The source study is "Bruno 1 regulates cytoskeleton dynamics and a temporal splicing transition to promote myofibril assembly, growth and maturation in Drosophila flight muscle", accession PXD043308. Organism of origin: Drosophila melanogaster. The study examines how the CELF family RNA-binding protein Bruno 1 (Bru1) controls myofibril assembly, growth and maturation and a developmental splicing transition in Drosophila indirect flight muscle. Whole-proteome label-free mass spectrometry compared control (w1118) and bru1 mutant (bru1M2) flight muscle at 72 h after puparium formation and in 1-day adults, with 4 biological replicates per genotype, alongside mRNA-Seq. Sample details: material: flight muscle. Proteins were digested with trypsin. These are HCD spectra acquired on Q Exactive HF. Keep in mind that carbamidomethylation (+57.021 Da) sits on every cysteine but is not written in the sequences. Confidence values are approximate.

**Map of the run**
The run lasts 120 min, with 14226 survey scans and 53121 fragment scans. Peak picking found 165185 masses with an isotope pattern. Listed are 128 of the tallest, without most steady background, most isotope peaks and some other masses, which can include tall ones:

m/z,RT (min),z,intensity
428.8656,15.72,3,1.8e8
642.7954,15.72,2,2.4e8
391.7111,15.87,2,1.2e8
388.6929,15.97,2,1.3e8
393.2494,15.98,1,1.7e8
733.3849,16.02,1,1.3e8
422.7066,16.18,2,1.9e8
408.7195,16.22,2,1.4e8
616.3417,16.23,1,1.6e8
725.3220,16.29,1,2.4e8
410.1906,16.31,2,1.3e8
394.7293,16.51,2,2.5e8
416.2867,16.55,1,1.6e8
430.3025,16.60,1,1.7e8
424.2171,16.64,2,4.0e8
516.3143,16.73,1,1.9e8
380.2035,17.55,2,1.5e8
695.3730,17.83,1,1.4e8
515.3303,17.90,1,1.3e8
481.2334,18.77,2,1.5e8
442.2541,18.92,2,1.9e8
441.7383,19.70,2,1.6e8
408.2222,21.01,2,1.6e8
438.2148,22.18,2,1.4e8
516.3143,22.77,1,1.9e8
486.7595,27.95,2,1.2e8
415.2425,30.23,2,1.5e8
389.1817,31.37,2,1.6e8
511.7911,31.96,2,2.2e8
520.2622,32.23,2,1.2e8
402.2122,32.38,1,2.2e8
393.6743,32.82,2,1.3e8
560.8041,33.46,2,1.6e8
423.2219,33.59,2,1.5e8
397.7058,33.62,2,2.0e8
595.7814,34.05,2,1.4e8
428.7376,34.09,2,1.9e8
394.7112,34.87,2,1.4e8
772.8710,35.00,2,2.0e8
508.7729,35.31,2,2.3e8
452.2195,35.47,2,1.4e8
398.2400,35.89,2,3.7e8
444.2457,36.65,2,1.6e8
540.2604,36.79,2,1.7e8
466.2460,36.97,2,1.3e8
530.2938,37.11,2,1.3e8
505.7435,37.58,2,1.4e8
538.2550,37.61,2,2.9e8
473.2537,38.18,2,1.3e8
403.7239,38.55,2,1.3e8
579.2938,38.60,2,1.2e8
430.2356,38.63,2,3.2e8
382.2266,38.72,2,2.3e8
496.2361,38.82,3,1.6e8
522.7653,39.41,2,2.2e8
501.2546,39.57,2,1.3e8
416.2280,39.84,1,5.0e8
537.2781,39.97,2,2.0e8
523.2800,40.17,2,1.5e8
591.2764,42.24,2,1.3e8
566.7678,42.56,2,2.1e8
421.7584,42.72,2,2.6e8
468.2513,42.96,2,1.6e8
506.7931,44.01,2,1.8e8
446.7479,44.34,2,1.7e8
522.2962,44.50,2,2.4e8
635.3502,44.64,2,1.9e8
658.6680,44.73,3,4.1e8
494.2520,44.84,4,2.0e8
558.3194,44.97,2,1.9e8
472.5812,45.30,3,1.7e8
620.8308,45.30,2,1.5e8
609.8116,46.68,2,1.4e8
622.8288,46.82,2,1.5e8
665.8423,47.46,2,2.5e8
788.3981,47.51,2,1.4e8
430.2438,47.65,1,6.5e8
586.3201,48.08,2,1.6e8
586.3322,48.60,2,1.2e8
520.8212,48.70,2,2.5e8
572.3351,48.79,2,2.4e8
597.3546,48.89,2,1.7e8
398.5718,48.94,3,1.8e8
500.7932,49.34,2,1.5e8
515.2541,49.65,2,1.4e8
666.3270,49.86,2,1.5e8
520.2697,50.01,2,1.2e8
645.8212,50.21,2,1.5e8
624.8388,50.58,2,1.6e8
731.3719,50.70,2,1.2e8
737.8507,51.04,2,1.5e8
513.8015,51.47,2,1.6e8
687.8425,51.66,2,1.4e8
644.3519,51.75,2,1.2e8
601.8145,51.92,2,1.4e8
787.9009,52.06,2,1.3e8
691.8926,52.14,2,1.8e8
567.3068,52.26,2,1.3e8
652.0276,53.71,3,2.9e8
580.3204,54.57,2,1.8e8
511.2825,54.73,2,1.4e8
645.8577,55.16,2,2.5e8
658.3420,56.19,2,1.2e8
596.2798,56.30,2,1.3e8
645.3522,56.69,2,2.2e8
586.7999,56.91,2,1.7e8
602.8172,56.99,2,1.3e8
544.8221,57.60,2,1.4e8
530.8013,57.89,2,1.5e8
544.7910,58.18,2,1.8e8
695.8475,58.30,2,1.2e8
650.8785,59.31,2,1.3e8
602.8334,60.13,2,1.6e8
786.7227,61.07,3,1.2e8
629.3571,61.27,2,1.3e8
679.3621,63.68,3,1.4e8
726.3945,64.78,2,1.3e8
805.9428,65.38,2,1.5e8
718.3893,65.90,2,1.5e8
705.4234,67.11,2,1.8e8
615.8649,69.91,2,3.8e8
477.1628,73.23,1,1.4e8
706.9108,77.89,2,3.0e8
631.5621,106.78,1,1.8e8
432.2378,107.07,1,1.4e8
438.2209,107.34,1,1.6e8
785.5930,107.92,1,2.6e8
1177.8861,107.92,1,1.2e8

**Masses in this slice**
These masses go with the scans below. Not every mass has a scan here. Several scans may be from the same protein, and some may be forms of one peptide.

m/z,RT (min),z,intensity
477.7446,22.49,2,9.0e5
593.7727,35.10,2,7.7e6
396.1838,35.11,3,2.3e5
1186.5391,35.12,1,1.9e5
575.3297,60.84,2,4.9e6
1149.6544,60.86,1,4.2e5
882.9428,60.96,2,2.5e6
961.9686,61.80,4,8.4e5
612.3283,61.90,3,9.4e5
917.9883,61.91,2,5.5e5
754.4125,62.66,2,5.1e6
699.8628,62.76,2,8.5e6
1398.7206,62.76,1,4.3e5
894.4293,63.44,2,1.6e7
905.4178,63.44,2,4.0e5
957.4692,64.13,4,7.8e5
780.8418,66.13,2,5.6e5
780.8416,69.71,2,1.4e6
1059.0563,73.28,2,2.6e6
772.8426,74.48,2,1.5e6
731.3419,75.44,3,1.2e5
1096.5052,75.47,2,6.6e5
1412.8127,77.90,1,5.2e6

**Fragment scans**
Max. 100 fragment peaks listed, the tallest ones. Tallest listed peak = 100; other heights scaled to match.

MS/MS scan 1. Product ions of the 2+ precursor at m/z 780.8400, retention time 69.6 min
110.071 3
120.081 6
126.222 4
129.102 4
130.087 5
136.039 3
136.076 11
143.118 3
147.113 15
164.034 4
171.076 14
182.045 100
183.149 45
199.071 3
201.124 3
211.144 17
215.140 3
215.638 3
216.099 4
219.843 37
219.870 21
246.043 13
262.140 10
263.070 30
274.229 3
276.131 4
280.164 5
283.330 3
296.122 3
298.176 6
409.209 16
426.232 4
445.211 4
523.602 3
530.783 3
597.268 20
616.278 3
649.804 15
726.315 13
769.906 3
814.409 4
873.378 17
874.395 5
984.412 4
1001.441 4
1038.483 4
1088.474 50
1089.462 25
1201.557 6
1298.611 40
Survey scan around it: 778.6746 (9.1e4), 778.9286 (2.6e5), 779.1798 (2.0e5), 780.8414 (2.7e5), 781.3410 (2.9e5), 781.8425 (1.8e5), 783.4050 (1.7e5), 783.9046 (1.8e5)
Top candidate: DM(ox)PLSQFEGMFDK
Confidence in the match: confident
Protein: Bifunctional purine biosynthesis protein ATIC (BEST:GH11240, Q9VC18)
What each peak is:
147.113	y1
262.140	y2
409.209	y3
597.268	y5
726.315	y6
873.378	y7
1001.441	y8
1088.474	y9
1201.557	y10
1298.611	y11
649.804	y11++
263.070	b2
129.102	y1-H2O
130.087	y1-NH3
984.412	y8-NH3
199.071	b2-CH4SO
296.122	b3-CH4SO
280.164	int(PLS-H2O)
298.176	int(PLS)
426.232	int(PLSQ)
445.211	int(M(ox)PLS)
120.081	imm F

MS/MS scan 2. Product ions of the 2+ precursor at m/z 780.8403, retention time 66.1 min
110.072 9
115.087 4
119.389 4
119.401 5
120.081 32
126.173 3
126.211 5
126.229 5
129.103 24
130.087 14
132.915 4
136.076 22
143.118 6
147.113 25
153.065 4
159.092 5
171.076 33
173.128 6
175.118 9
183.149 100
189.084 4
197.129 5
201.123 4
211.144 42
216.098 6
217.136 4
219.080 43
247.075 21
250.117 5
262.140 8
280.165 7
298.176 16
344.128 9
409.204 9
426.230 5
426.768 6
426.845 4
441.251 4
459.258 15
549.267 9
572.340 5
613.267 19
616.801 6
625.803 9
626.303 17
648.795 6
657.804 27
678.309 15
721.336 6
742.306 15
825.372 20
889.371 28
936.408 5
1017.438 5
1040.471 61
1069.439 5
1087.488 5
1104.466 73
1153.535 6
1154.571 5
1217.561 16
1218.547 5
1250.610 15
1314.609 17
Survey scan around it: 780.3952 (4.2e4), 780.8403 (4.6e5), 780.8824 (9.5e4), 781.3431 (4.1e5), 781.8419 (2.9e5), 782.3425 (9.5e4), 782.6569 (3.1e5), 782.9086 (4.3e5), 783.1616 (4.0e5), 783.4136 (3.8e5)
The same precursor as scan 1, but 4 min earlier. A modification may sit on another residue here, which would move the fragments between the two sites. Recurring here: scan 1's y1, y2 and y3.
Top candidate: DMPLSQFEGM(ox)FDK
Confidence in the match: confident
Protein: Bifunctional purine biosynthesis protein ATIC (BEST:GH11240, Q9VC18)
What each peak is:
147.113	y1
262.140	y2
409.204	y3
613.267	y5
742.306	y6
889.371	y7
1017.438	y8
1104.466	y9
1217.561	y10
1314.609	y11
657.804	y11++
247.075	b2
344.128	b3
129.103	y1-H2O
130.087	y1-NH3
549.267	y5-CH4SO
678.309	y6-CH4SO
1040.471	y9-CH4SO
1250.610	y11-CH4SO
625.803	y11-CH4SO++
648.795	y11-H2O++
219.080	a2
280.165	int(PLS-H2O)
298.176	int(PLS)
120.081	imm F

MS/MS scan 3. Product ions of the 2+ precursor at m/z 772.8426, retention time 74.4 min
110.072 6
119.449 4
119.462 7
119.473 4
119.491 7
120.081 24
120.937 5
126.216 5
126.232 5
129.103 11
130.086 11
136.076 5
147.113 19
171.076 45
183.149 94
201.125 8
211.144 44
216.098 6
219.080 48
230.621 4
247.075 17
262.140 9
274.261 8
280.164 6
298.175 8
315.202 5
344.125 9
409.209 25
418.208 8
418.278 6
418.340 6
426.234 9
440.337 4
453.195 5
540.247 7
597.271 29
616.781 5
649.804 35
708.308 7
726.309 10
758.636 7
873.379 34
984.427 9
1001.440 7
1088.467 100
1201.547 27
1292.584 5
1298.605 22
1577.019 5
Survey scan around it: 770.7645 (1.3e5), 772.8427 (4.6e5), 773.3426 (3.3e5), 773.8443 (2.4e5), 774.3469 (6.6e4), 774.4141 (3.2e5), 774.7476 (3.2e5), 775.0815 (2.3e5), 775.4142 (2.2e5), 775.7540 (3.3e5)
Compared with scan 1, this peptide measures about 15.99 Da lighter. Shared peaks include scan 1's y5, y6, y7, y8, y9, y10, y11 and y11++. Moved by the same mass: that scan's b2 to 247.075.
Top candidate: DMPLSQFEGMFDK
Confidence in the match: confident
Protein: Bifunctional purine biosynthesis protein ATIC (BEST:GH11240, Q9VC18)
What each peak is:
147.113	y1
262.140	y2
409.209	y3
540.247	y4
597.271	y5
726.309	y6
873.379	y7
1001.440	y8
1088.467	y9
1201.547	y10
1298.605	y11
649.804	y11++
247.075	b2
344.125	b3
129.103	y1-H2O
130.086	y1-NH3
708.308	y6-H2O
984.427	y8-NH3
219.080	a2
183.149	int(PL-CO)
201.125	int(LS)
211.144	int(PL)
216.098	int(SQ)
280.164	int(PLS-H2O)
298.175	int(PLS)
426.234	int(PLSQ)
120.081	imm F

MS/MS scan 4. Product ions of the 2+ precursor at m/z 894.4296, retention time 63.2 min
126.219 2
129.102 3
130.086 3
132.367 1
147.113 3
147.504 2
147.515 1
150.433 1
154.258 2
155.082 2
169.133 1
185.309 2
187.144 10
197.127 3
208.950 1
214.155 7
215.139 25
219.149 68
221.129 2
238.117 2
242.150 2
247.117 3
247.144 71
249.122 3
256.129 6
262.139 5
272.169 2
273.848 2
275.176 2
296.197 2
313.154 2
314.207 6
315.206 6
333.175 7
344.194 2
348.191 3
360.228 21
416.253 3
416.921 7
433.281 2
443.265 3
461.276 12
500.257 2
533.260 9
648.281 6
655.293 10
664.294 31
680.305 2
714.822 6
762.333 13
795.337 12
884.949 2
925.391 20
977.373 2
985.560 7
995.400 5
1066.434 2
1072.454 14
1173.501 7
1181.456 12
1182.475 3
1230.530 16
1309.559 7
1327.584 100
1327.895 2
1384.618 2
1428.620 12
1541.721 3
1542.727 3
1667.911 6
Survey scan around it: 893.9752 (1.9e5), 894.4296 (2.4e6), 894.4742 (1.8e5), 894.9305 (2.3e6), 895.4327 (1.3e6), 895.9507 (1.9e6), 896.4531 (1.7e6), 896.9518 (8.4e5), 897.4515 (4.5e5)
Top candidate: FVLTPGTFYNDAEADK
Confidence in the match: confident
Protein: Calreticulin (Calr, P29413)
What each peak is:
147.113	y1
262.139	y2
333.175	y3
533.260	y5
648.281	y6
762.333	y7
925.391	y8
1072.454	y9
1173.501	y10
1230.530	y11
1327.584	y12
664.294	y12++
1428.620	y13
714.822	y13++
1541.721	y14
247.144	b2
360.228	b3
461.276	b4
129.102	y1-H2O
130.086	y1-NH3
1309.559	y12-H2O
655.293	y12-H2O++
443.265	b4-H2O
219.149	a2
433.281	a4
155.082	int(PG)
187.144	int(LT-CO)
197.127	int(LT-H2O)
215.139	int(LT)
221.129	int(TF-CO)
238.117	int(TPG-H2O)
249.122	int(TF)
256.129	int(TPG)
296.197	int(VLT-H2O)
314.207	int(VLT)
680.305	int(PGTFYN)
1542.727	y14 M+1

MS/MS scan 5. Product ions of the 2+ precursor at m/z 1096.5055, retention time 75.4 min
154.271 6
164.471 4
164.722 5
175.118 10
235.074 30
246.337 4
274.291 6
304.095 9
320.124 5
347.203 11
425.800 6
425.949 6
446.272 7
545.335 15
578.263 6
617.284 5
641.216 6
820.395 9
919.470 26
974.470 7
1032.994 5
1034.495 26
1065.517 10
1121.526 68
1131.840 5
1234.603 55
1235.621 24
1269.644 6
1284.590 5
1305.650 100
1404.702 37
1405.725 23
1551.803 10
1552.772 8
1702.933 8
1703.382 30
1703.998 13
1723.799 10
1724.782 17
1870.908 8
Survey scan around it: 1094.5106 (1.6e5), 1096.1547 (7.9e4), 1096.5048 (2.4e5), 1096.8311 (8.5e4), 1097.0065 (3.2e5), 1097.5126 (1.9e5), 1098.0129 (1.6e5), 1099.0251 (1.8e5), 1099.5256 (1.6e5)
Top candidate: M(ox)SSFGDFVALSDVCDVVTAR
Confidence in the match: confident
Protein: Bifunctional purine biosynthesis protein ATIC (BEST:GH11240, Q9VC18)
What each peak is:
175.118	y1
347.203	y3
446.272	y4
545.335	y5
820.395	y7
919.470	y8
1034.495	y9
1121.526	y10
1234.603	y11
1305.650	y12
1404.702	y13
1551.803	y14
1723.799	y16
1870.908	y17
235.074	b2
641.216	b6
304.095	b3-H2O
320.124	int(FGD)

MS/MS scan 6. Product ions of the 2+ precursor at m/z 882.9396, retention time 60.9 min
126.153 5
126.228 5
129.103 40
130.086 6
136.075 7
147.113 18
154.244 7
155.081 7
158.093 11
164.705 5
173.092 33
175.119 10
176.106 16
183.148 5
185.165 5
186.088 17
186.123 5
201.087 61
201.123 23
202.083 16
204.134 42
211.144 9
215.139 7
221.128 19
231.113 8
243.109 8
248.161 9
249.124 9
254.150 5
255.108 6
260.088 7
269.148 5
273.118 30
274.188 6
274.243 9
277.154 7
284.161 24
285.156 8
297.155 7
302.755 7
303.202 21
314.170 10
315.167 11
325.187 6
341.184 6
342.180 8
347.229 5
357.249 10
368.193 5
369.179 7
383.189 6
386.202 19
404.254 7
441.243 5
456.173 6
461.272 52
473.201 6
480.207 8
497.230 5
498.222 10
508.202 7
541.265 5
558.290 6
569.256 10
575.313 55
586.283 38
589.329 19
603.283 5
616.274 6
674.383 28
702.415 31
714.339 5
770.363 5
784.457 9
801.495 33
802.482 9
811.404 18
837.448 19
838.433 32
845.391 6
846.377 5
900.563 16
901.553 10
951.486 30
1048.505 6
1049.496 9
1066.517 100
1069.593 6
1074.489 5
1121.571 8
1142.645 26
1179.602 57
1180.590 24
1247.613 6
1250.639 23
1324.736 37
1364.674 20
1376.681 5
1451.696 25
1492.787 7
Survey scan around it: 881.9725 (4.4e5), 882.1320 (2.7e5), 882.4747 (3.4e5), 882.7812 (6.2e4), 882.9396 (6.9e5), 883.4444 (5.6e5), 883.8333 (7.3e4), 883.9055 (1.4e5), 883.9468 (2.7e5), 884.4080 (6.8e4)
Top candidate: AEISNAIDNYVNGTVGK
Confidence in the match: confident
Protein: Bifunctional purine biosynthesis protein ATIC (BEST:GH11240, Q9VC18)
What each peak is:
147.113	y1
204.134	y2
303.202	y3
404.254	y4
461.272	y5
575.313	y6
674.383	y7
837.448	y8
951.486	y9
1066.517	y10
1179.602	y11
1250.639	y12
1364.674	y13
201.087	b2
314.170	b3
586.283	b6
129.103	y1-H2O
130.086	y1-NH3
186.123	y2-H2O
558.290	y6-NH3
1048.505	y10-H2O
1049.496	y10-NH3
383.189	b4-H2O
498.222	b5-NH3
569.256	b6-NH3
173.092	a2
158.093	int(NA-CO)
186.088	int(NA)
201.123	int(IS)
202.083	int(SN)
255.108	int(SNA-H2O)
273.118	int(SNA)
297.155	int(ISN-H2O)
315.167	int(ISN)
386.202	int(ISNA)
136.075	imm Y

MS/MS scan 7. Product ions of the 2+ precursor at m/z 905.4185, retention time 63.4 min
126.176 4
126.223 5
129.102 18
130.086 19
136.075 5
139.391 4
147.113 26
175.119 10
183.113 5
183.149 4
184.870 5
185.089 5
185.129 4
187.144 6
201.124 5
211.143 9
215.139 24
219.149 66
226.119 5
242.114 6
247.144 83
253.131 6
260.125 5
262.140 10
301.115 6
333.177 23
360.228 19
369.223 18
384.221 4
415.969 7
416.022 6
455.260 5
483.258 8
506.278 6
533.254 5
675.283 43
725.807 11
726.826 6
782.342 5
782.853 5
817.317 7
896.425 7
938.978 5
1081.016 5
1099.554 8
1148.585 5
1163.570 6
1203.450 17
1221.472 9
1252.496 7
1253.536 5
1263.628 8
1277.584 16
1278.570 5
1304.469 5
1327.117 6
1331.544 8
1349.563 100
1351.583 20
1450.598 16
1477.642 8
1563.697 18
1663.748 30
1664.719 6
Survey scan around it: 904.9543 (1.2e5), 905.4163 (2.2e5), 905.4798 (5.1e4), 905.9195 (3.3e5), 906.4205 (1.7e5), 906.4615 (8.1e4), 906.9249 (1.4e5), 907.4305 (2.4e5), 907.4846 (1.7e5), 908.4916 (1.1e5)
Relative to scan 4, this peptide measures about 21.98 Da heavier. The peaks in common include that scan's b2, b3, y1, y2, y3 and y5. Shifted by that mass, divided by the ion's charge: that scan's y11 to 1252.496, y12 to 1349.563, y12++ to 675.283, y13 to 1450.598, y13++ to 725.807.
Top candidate: FVLTPGTFYNDAEADK and a sodium ion in place of a proton (+21.982 Da), position not fixed by the fragments
Confidence in the match: probable
Protein: Calreticulin (Calr, P29413)
What each peak is:
147.113	y1
262.140	y2
333.177	y3
533.254	y5
1252.496	y11
1349.563	y12
675.283	y12++
1450.598	y13
725.807	y13++
1563.697	y14
782.342	y14++
247.144	b2
360.228	b3
1277.584	b11
1477.642	b13
1663.748	b15
129.102	y1-H2O
130.086	y1-NH3
1331.544	y12-H2O
219.149	a2
896.425	precursor-H2O++
187.144	int(LT-CO)
215.139	int(LT)
136.075	imm Y

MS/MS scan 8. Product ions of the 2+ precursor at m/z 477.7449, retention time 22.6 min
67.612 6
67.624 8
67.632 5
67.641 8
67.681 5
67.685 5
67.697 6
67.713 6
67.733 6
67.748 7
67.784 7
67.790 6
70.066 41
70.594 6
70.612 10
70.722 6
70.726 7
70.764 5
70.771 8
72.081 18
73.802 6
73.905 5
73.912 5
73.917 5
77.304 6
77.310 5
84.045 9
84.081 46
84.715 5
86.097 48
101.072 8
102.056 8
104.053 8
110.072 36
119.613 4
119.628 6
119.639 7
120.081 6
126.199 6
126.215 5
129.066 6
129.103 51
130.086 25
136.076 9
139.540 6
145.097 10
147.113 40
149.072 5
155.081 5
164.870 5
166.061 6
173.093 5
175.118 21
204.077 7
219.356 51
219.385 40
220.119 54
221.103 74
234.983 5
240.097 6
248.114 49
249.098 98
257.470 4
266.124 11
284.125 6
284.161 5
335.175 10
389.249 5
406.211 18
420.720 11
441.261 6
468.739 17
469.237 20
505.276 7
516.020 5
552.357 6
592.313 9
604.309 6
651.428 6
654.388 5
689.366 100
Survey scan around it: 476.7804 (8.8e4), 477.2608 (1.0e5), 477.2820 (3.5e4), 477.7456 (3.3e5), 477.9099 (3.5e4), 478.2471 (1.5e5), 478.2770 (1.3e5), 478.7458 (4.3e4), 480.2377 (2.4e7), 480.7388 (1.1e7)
Top candidate: QHPSVAGMK
Confidence in the match: confident
Protein: Bifunctional purine biosynthesis protein ATIC (BEST:GH11240, Q9VC18)
What each peak is:
147.113	y1
335.175	y3
406.211	y4
505.276	y5
592.313	y6
689.366	y7
266.124	b2
129.103	y1-H2O
130.086	y1-NH3
248.114	b2-H2O
249.098	b2-NH3
101.072	a1
468.739	precursor-H2O++
469.237	precursor-NH3++
129.066	int(AG)
284.161	int(PSV)
70.066	imm P
72.081	imm V
84.045	imm Q-NH3
84.081	imm K-NH3
104.053	imm M
110.072	imm H

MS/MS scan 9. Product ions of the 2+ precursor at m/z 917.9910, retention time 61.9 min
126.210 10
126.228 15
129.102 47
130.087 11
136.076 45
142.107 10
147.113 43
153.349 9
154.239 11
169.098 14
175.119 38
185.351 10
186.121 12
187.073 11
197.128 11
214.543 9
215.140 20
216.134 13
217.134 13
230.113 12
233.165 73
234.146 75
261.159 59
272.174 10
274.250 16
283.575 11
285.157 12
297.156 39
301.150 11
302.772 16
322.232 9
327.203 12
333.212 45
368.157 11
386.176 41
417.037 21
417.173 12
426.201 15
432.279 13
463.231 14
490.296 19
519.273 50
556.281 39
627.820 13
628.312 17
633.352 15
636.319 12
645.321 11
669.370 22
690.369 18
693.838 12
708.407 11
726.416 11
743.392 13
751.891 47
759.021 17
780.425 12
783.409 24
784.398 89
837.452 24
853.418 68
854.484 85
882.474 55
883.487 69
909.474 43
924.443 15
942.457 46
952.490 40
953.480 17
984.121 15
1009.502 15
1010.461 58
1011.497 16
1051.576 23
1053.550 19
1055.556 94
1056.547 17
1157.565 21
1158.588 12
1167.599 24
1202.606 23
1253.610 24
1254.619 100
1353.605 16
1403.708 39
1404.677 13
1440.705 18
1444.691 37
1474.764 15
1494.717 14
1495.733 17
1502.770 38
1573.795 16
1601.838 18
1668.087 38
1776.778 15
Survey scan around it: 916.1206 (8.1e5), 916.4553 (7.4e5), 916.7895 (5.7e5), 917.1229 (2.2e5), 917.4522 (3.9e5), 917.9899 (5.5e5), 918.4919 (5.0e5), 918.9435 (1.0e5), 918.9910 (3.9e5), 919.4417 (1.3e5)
Top candidate: RNDAVIDASLFSNVVSK
Confidence in the match: confident
Protein: Bifunctional purine biosynthesis protein ATIC (BEST:GH11240, Q9VC18)
What each peak is:
147.113	y1
234.146	y2
333.212	y3
432.279	y4
633.352	y6
780.425	y7
1051.576	y10
386.176	b3
556.281	b5
669.370	b6
784.398	b7
942.457	b9
1055.556	b10
1202.606	b11
645.321	b12++
1403.708	b13
1502.770	b14
751.891	b14++
1601.838	b15
129.102	y1-H2O
130.087	y1-NH3
216.134	y2-H2O
924.443	b9-H2O
463.231	b9-NH3++
519.273	b10-H2O++
636.319	b12-H2O++
693.838	b13-NH3++
1474.764	a14
909.474	precursor-NH3++
301.150	int(SNV)

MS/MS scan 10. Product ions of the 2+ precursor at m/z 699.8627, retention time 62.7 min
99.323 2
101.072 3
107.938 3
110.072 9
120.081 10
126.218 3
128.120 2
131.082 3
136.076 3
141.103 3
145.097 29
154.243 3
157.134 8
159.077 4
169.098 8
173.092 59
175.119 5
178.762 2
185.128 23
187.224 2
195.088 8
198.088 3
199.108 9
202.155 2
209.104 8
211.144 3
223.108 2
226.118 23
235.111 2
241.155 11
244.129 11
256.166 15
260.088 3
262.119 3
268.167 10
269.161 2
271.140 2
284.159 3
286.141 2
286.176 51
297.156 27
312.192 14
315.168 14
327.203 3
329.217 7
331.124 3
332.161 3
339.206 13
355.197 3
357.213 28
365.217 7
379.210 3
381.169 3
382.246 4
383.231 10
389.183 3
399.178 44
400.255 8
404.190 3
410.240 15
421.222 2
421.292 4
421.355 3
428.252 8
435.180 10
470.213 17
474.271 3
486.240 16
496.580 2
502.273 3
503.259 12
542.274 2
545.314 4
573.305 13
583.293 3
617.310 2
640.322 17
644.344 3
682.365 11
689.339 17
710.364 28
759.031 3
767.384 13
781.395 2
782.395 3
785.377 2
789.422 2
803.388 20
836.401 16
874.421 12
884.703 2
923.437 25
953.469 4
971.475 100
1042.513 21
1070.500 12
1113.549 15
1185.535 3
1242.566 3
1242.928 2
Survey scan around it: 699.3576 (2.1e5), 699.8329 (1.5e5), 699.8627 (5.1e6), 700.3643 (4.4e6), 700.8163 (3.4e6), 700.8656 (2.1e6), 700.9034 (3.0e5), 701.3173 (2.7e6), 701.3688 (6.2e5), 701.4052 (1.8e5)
Top candidate: TALAAPAYGLAHGW
Confidence in the match: confident
Protein: GEO08383p1 (Dmel\CG13065, Q9VV13)
What each peak is:
262.119	y2
399.178	y3
470.213	y4
583.293	y5
640.322	y6
803.388	y7
874.421	y8
971.475	y9
486.240	y9++
1042.513	y10
1113.549	y11
173.092	b2
286.176	b3
357.213	b4
428.252	b5
381.169	y3-H2O
268.167	b3-H2O
339.206	b4-H2O
410.240	b5-H2O
145.097	a2
329.217	a4
400.255	a5
141.103	int(AP-CO)
157.134	int(AL-CO)
169.098	int(AP)
185.128	int(AL)
195.088	int(HG)
209.104	int(AH)
256.166	int(ALA)
327.203	int(ALAA)
332.161	int(PAY)
379.210	int(GLAH)
389.183	int(PAYG)
573.305	int(PAYGLA)
110.072	imm H
136.076	imm Y
Probable co-eluting peptide: ASGDFSFWVNDR (2+), giving b2 159.077, y1 175.119, b4 331.124, y3 404.190, y4 503.259, y5 689.339, y6 836.401, y7 923.437, y8 1070.500, y9 1185.535

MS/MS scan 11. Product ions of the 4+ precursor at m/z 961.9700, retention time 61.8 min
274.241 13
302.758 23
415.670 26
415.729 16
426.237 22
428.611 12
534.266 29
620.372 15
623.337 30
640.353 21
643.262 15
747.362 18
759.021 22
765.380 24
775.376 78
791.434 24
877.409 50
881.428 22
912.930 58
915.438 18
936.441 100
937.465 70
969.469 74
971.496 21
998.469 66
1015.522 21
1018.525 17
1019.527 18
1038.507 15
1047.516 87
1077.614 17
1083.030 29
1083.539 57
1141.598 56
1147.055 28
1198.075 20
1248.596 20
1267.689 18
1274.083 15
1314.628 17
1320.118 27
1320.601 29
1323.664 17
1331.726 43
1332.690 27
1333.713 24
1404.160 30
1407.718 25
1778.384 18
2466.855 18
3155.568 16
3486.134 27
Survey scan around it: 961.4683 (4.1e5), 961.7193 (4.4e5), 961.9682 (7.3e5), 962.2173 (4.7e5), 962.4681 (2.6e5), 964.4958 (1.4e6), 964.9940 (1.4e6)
Top candidate: ASLSGVSYIASPAGSTNDAGVIAACDEHGIIM(ox)AHTNLR as its M+2 isotope
Confidence in the match: probable
Protein: Bifunctional purine biosynthesis protein ATIC (BEST:GH11240, Q9VC18)
What each peak is:
640.353	y5
1407.718	y12
877.409	y15++
912.930	y16++
969.469	y17++
1047.516	y19++
1083.030	y20++
1320.118	y25++
1404.160	y27++
936.441	y27+++
765.380	b8
1077.614	y10-CH4SO
937.465	y17-CH4SO++
1038.507	y19-H2O++
747.362	b8-H2O
1018.525	b11-H2O
1019.527	b11-H2O M+1
1083.539	y20++ M+1

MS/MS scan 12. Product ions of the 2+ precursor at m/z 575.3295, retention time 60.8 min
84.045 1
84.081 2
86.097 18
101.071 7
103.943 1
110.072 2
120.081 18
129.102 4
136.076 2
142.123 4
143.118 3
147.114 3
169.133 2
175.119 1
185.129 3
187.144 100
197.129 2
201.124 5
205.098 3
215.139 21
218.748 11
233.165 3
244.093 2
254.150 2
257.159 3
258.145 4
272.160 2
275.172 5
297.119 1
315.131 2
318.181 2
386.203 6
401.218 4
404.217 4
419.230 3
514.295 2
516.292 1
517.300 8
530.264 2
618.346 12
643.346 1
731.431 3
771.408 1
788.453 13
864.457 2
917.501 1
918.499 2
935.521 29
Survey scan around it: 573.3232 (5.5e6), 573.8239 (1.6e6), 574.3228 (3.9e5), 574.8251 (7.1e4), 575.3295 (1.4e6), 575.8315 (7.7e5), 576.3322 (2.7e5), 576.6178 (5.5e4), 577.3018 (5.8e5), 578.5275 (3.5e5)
Top candidate: TIFGLTLEQK
Confidence in the match: confident
Protein: Bifunctional purine biosynthesis protein ATIC (BEST:GH11240, Q9VC18)
What each peak is:
147.114	y1
275.172	y2
404.217	y3
517.300	y4
618.346	y5
731.431	y6
788.453	y7
935.521	y8
215.139	b2
419.230	b4
129.102	y1-H2O
257.159	y2-H2O
258.145	y2-NH3
386.203	y3-H2O
918.499	y8-NH3
516.292	y9-NH3++
197.129	b2-H2O
401.218	b4-H2O
187.144	a2
205.098	int(FG)
254.150	int(GLT-H2O)
272.160	int(GLT)
318.181	int(IFG)
84.045	imm E-H2O
84.081	imm K-NH3
86.097	imm L/I
101.071	imm Q
120.081	imm F

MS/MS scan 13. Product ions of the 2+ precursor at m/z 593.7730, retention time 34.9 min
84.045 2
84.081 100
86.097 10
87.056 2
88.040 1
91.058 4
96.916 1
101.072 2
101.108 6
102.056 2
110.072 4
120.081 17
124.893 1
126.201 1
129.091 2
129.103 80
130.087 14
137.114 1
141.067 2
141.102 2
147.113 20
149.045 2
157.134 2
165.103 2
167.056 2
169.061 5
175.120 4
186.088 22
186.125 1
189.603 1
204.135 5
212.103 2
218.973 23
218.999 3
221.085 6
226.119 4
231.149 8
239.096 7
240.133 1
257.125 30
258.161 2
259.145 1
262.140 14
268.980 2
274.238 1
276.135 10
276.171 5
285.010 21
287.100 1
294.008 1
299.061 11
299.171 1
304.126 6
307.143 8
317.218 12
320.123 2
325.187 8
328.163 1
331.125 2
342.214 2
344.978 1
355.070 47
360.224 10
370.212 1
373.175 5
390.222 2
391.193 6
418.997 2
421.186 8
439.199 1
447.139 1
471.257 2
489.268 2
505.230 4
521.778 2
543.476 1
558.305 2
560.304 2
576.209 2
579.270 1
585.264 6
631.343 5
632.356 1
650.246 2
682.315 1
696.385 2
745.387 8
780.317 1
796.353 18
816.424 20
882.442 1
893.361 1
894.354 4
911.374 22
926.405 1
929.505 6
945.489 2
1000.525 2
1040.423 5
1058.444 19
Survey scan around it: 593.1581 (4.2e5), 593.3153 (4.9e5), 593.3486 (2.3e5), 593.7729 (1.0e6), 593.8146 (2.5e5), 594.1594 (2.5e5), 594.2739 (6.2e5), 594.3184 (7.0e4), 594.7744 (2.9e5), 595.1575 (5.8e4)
Top candidate: KFDGFSNEDK
Confidence in the match: confident
Protein: Calreticulin (Calr, P29413)
What each peak is:
147.113	y1
262.140	y2
505.230	y4
911.374	y8
1058.444	y9
276.171	b2
391.193	b3
682.315	b6
796.353	b7
1040.423	b9
129.103	y1-H2O
130.087	y1-NH3
373.175	y3-H2O
893.361	y8-H2O
894.354	y8-NH3
258.161	b2-H2O
259.145	b2-NH3
101.108	a1
585.264	precursor-NH3++
320.123	int(FDG)
331.125	int(SNE)
84.045	imm E-H2O
84.081	imm K-NH3
87.056	imm N
88.040	imm D
102.056	imm E
120.081	imm F

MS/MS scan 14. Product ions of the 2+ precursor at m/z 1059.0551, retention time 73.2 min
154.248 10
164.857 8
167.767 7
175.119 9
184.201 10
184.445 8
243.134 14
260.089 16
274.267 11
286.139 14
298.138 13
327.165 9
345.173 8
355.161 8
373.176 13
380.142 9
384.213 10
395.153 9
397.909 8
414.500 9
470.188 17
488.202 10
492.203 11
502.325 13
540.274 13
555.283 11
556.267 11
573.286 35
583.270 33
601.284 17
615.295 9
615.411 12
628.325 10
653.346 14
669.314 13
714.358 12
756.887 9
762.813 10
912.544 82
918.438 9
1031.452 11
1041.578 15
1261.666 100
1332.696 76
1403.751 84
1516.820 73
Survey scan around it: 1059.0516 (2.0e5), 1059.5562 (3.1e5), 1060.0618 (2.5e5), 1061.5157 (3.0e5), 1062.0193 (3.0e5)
Top candidate: EVSDGIIAAGYEPEALEILK
Confidence in the match: probable
Protein: Bifunctional purine biosynthesis protein ATIC (BEST:GH11240, Q9VC18)
What each peak is:
502.325	y4
615.411	y5
912.544	y8
1041.578	y9
1261.666	y11
1332.696	y12
1403.751	y13
1516.820	y14
488.202	b5
601.284	b6
714.358	b7
298.138	b3-H2O
470.188	b5-H2O
583.270	b6-H2O
573.286	a6
243.134	int(LE)
260.089	int(SDG)
286.139	int(DGI)

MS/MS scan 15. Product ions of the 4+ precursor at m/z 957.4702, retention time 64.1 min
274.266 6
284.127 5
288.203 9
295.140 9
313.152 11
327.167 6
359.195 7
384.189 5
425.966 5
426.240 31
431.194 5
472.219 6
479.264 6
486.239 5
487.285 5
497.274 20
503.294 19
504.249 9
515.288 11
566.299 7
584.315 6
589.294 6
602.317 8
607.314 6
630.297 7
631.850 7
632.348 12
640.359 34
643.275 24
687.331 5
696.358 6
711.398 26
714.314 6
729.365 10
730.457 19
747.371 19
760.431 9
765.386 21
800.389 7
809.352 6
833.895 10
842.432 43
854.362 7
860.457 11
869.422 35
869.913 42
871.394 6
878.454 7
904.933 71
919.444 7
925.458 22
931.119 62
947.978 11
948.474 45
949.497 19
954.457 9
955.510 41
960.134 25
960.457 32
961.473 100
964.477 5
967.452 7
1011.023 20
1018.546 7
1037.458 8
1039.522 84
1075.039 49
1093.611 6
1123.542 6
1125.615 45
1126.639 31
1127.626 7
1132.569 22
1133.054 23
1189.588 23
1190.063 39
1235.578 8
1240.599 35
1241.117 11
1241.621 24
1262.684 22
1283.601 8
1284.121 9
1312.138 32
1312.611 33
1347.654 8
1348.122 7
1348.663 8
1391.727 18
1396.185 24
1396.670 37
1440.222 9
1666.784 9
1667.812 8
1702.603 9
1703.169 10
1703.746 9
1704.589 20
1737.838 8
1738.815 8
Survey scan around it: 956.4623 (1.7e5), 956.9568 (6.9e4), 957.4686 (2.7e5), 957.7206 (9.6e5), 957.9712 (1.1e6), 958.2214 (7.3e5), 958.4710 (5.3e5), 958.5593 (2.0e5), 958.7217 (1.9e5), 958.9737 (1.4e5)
Top candidate: ASLSGVSYIASPAGSTNDAGVIAACDEHGIIMAHTNLR
Confidence in the match: confident
Protein: Bifunctional purine biosynthesis protein ATIC (BEST:GH11240, Q9VC18)
What each peak is:
288.203	y2
503.294	y4
640.359	y5
711.398	y6
842.432	y7
955.510	y8
1125.615	y10
1262.684	y11
631.850	y11++
1391.727	y12
696.358	y12++
1666.784	y14
833.895	y14++
1737.838	y15
869.422	y15++
904.933	y16++
961.473	y17++
1011.023	y18++
1039.522	y19++
1075.039	y20++
1132.569	y21++
1189.588	y22++
1283.601	y24++
1312.138	y25++
1347.654	y26++
1396.185	y27++
931.119	y27+++
960.134	y28+++
359.195	b4
515.288	b6
602.317	b7
765.386	b8
878.454	b9
949.497	b10
1348.663	b15
1123.542	y21-H2O++
497.274	b6-H2O
584.315	b7-H2O
747.371	b8-H2O
860.457	b9-H2O
313.152	int(SPAG)
327.167	int(ASPA)

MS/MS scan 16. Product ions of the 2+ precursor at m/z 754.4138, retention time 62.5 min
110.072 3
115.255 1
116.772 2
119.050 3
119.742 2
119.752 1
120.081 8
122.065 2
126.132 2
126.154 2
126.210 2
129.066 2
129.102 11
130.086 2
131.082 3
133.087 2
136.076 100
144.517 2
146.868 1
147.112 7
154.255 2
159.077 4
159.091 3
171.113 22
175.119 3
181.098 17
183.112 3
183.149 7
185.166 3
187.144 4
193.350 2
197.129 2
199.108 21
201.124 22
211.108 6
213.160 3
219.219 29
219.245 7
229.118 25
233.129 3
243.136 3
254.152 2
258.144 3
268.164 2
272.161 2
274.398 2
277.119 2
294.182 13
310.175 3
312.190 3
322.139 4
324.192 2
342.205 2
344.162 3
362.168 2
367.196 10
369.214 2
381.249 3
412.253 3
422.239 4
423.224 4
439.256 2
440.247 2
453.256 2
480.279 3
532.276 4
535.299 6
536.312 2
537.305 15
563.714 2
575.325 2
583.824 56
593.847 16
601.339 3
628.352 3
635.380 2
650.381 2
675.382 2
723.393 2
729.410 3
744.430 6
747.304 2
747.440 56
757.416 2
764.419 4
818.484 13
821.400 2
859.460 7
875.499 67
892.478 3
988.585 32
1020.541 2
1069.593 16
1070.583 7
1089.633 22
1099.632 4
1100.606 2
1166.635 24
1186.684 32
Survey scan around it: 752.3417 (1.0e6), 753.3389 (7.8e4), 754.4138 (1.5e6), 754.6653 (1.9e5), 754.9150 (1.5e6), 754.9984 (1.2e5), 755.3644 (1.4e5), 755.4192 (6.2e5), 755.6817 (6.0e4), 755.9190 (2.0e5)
Top candidate: SAYPTLGAPLGLGYK
Confidence in the match: confident
Protein: GEO08383p1 (Dmel\CG13065, Q9VV13)
What each peak is:
147.112	y1
310.175	y2
367.196	y3
480.279	y4
537.305	y5
650.381	y6
747.440	y7
818.484	y8
875.499	y9
988.585	y10
1089.633	y11
1186.684	y12
593.847	y12++
675.382	y13++
159.077	b2
322.139	b3
129.102	y1-H2O
130.086	y1-NH3
536.312	y11-H2O++
131.082	a2
129.066	int(GA)
171.113	int(LG)
181.098	int(PT-H2O)
199.108	int(PT)
254.152	int(TLG-H2O)
268.164	int(PLG)
272.161	int(TLG)
294.182	int(PTL-H2O)
312.190	int(PTL)
344.162	int(YPT-H2O)
362.168	int(YPT)
369.214	int(PTLG)
381.249	int(PLGL)
440.247	int(PTLGA)
601.339	int(PLGLGY)
136.076	imm Y
Probable co-eluting peptide: EVLPPIDLVEQQK (2+), giving b2 229.118, b3 342.205, b4 439.256, y4 532.276, y6 744.430, b7 764.419, y9 1069.593, y10 1166.635

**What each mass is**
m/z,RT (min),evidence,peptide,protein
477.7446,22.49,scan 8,QHPSVAGMK,Bifunctional purine biosynthesis protein ATIC (Q9VC18)
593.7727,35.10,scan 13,KFDGFSNEDK,Calr
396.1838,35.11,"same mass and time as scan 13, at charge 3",KFDGFSNEDK,Calr
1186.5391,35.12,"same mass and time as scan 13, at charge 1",KFDGFSNEDK,Calr
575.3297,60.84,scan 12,TIFGLTLEQK,Bifunctional purine biosynthesis protein ATIC (Q9VC18)
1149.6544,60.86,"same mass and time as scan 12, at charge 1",TIFGLTLEQK,Bifunctional purine biosynthesis protein ATIC (Q9VC18)
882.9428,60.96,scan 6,AEISNAIDNYVNGTVGK,Bifunctional purine biosynthesis protein ATIC (Q9VC18)
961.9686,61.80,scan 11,ASLSGVSYIASPAGSTNDAGVIAACDEHGIIM(ox)AHTNLR as its M+2 isotope,Bifunctional purine biosynthesis protein ATIC (Q9VC18)
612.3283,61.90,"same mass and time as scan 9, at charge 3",RNDAVIDASLFSNVVSK,Bifunctional purine biosynthesis protein ATIC (Q9VC18)
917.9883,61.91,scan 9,RNDAVIDASLFSNVVSK,Bifunctional purine biosynthesis protein ATIC (Q9VC18)
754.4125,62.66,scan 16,SAYPTLGAPLGLGYK,GEO08383p1 (Q9VV13)
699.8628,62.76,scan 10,TALAAPAYGLAHGW,GEO08383p1 (Q9VV13)
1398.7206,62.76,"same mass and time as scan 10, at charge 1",TALAAPAYGLAHGW,GEO08383p1 (Q9VV13)
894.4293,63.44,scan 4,FVLTPGTFYNDAEADK,Calr
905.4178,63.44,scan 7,"FVLTPGTFYNDAEADK, carrying a sodium ion in place of a proton (+21.982 Da) at an undetermined site",Calr
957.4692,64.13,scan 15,ASLSGVSYIASPAGSTNDAGVIAACDEHGIIMAHTNLR,Bifunctional purine biosynthesis protein ATIC (Q9VC18)
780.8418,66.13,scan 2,DMPLSQFEGM(ox)FDK,Bifunctional purine biosynthesis protein ATIC (Q9VC18)
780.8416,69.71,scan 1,DM(ox)PLSQFEGMFDK,Bifunctional purine biosynthesis protein ATIC (Q9VC18)
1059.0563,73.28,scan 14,EVSDGIIAAGYEPEALEILK,Bifunctional purine biosynthesis protein ATIC (Q9VC18)
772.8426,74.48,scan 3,DMPLSQFEGMFDK,Bifunctional purine biosynthesis protein ATIC (Q9VC18)
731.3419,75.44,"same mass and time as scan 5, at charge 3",M(ox)SSFGDFVALSDVCDVVTAR,Bifunctional purine biosynthesis protein ATIC (Q9VC18)
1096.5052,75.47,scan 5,M(ox)SSFGDFVALSDVCDVVTAR,Bifunctional purine biosynthesis protein ATIC (Q9VC18)
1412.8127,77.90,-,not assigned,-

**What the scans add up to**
- Scans 1, 2, 3, 5, 6, 8, 9, 11, 12, 14 and 15: 8 peptides of Bifunctional purine biosynthesis protein ATIC (BEST:GH11240, Q9VC18). These scans cover residues 310-329, 334-353, 378-404, 467-475, 483-512 and 549-586 of its 590 residues.
- Scans 4, 7 and 13: 2 peptides of Calreticulin (Calr, P29413). These scans cover residues 49-64 and 80-89 of its 406 residues.
- Scans 10 and 16: 2 peptides of GEO08383p1 (Dmel\CG13065, Q9VV13). These scans cover residues 112-140 of its 140 residues.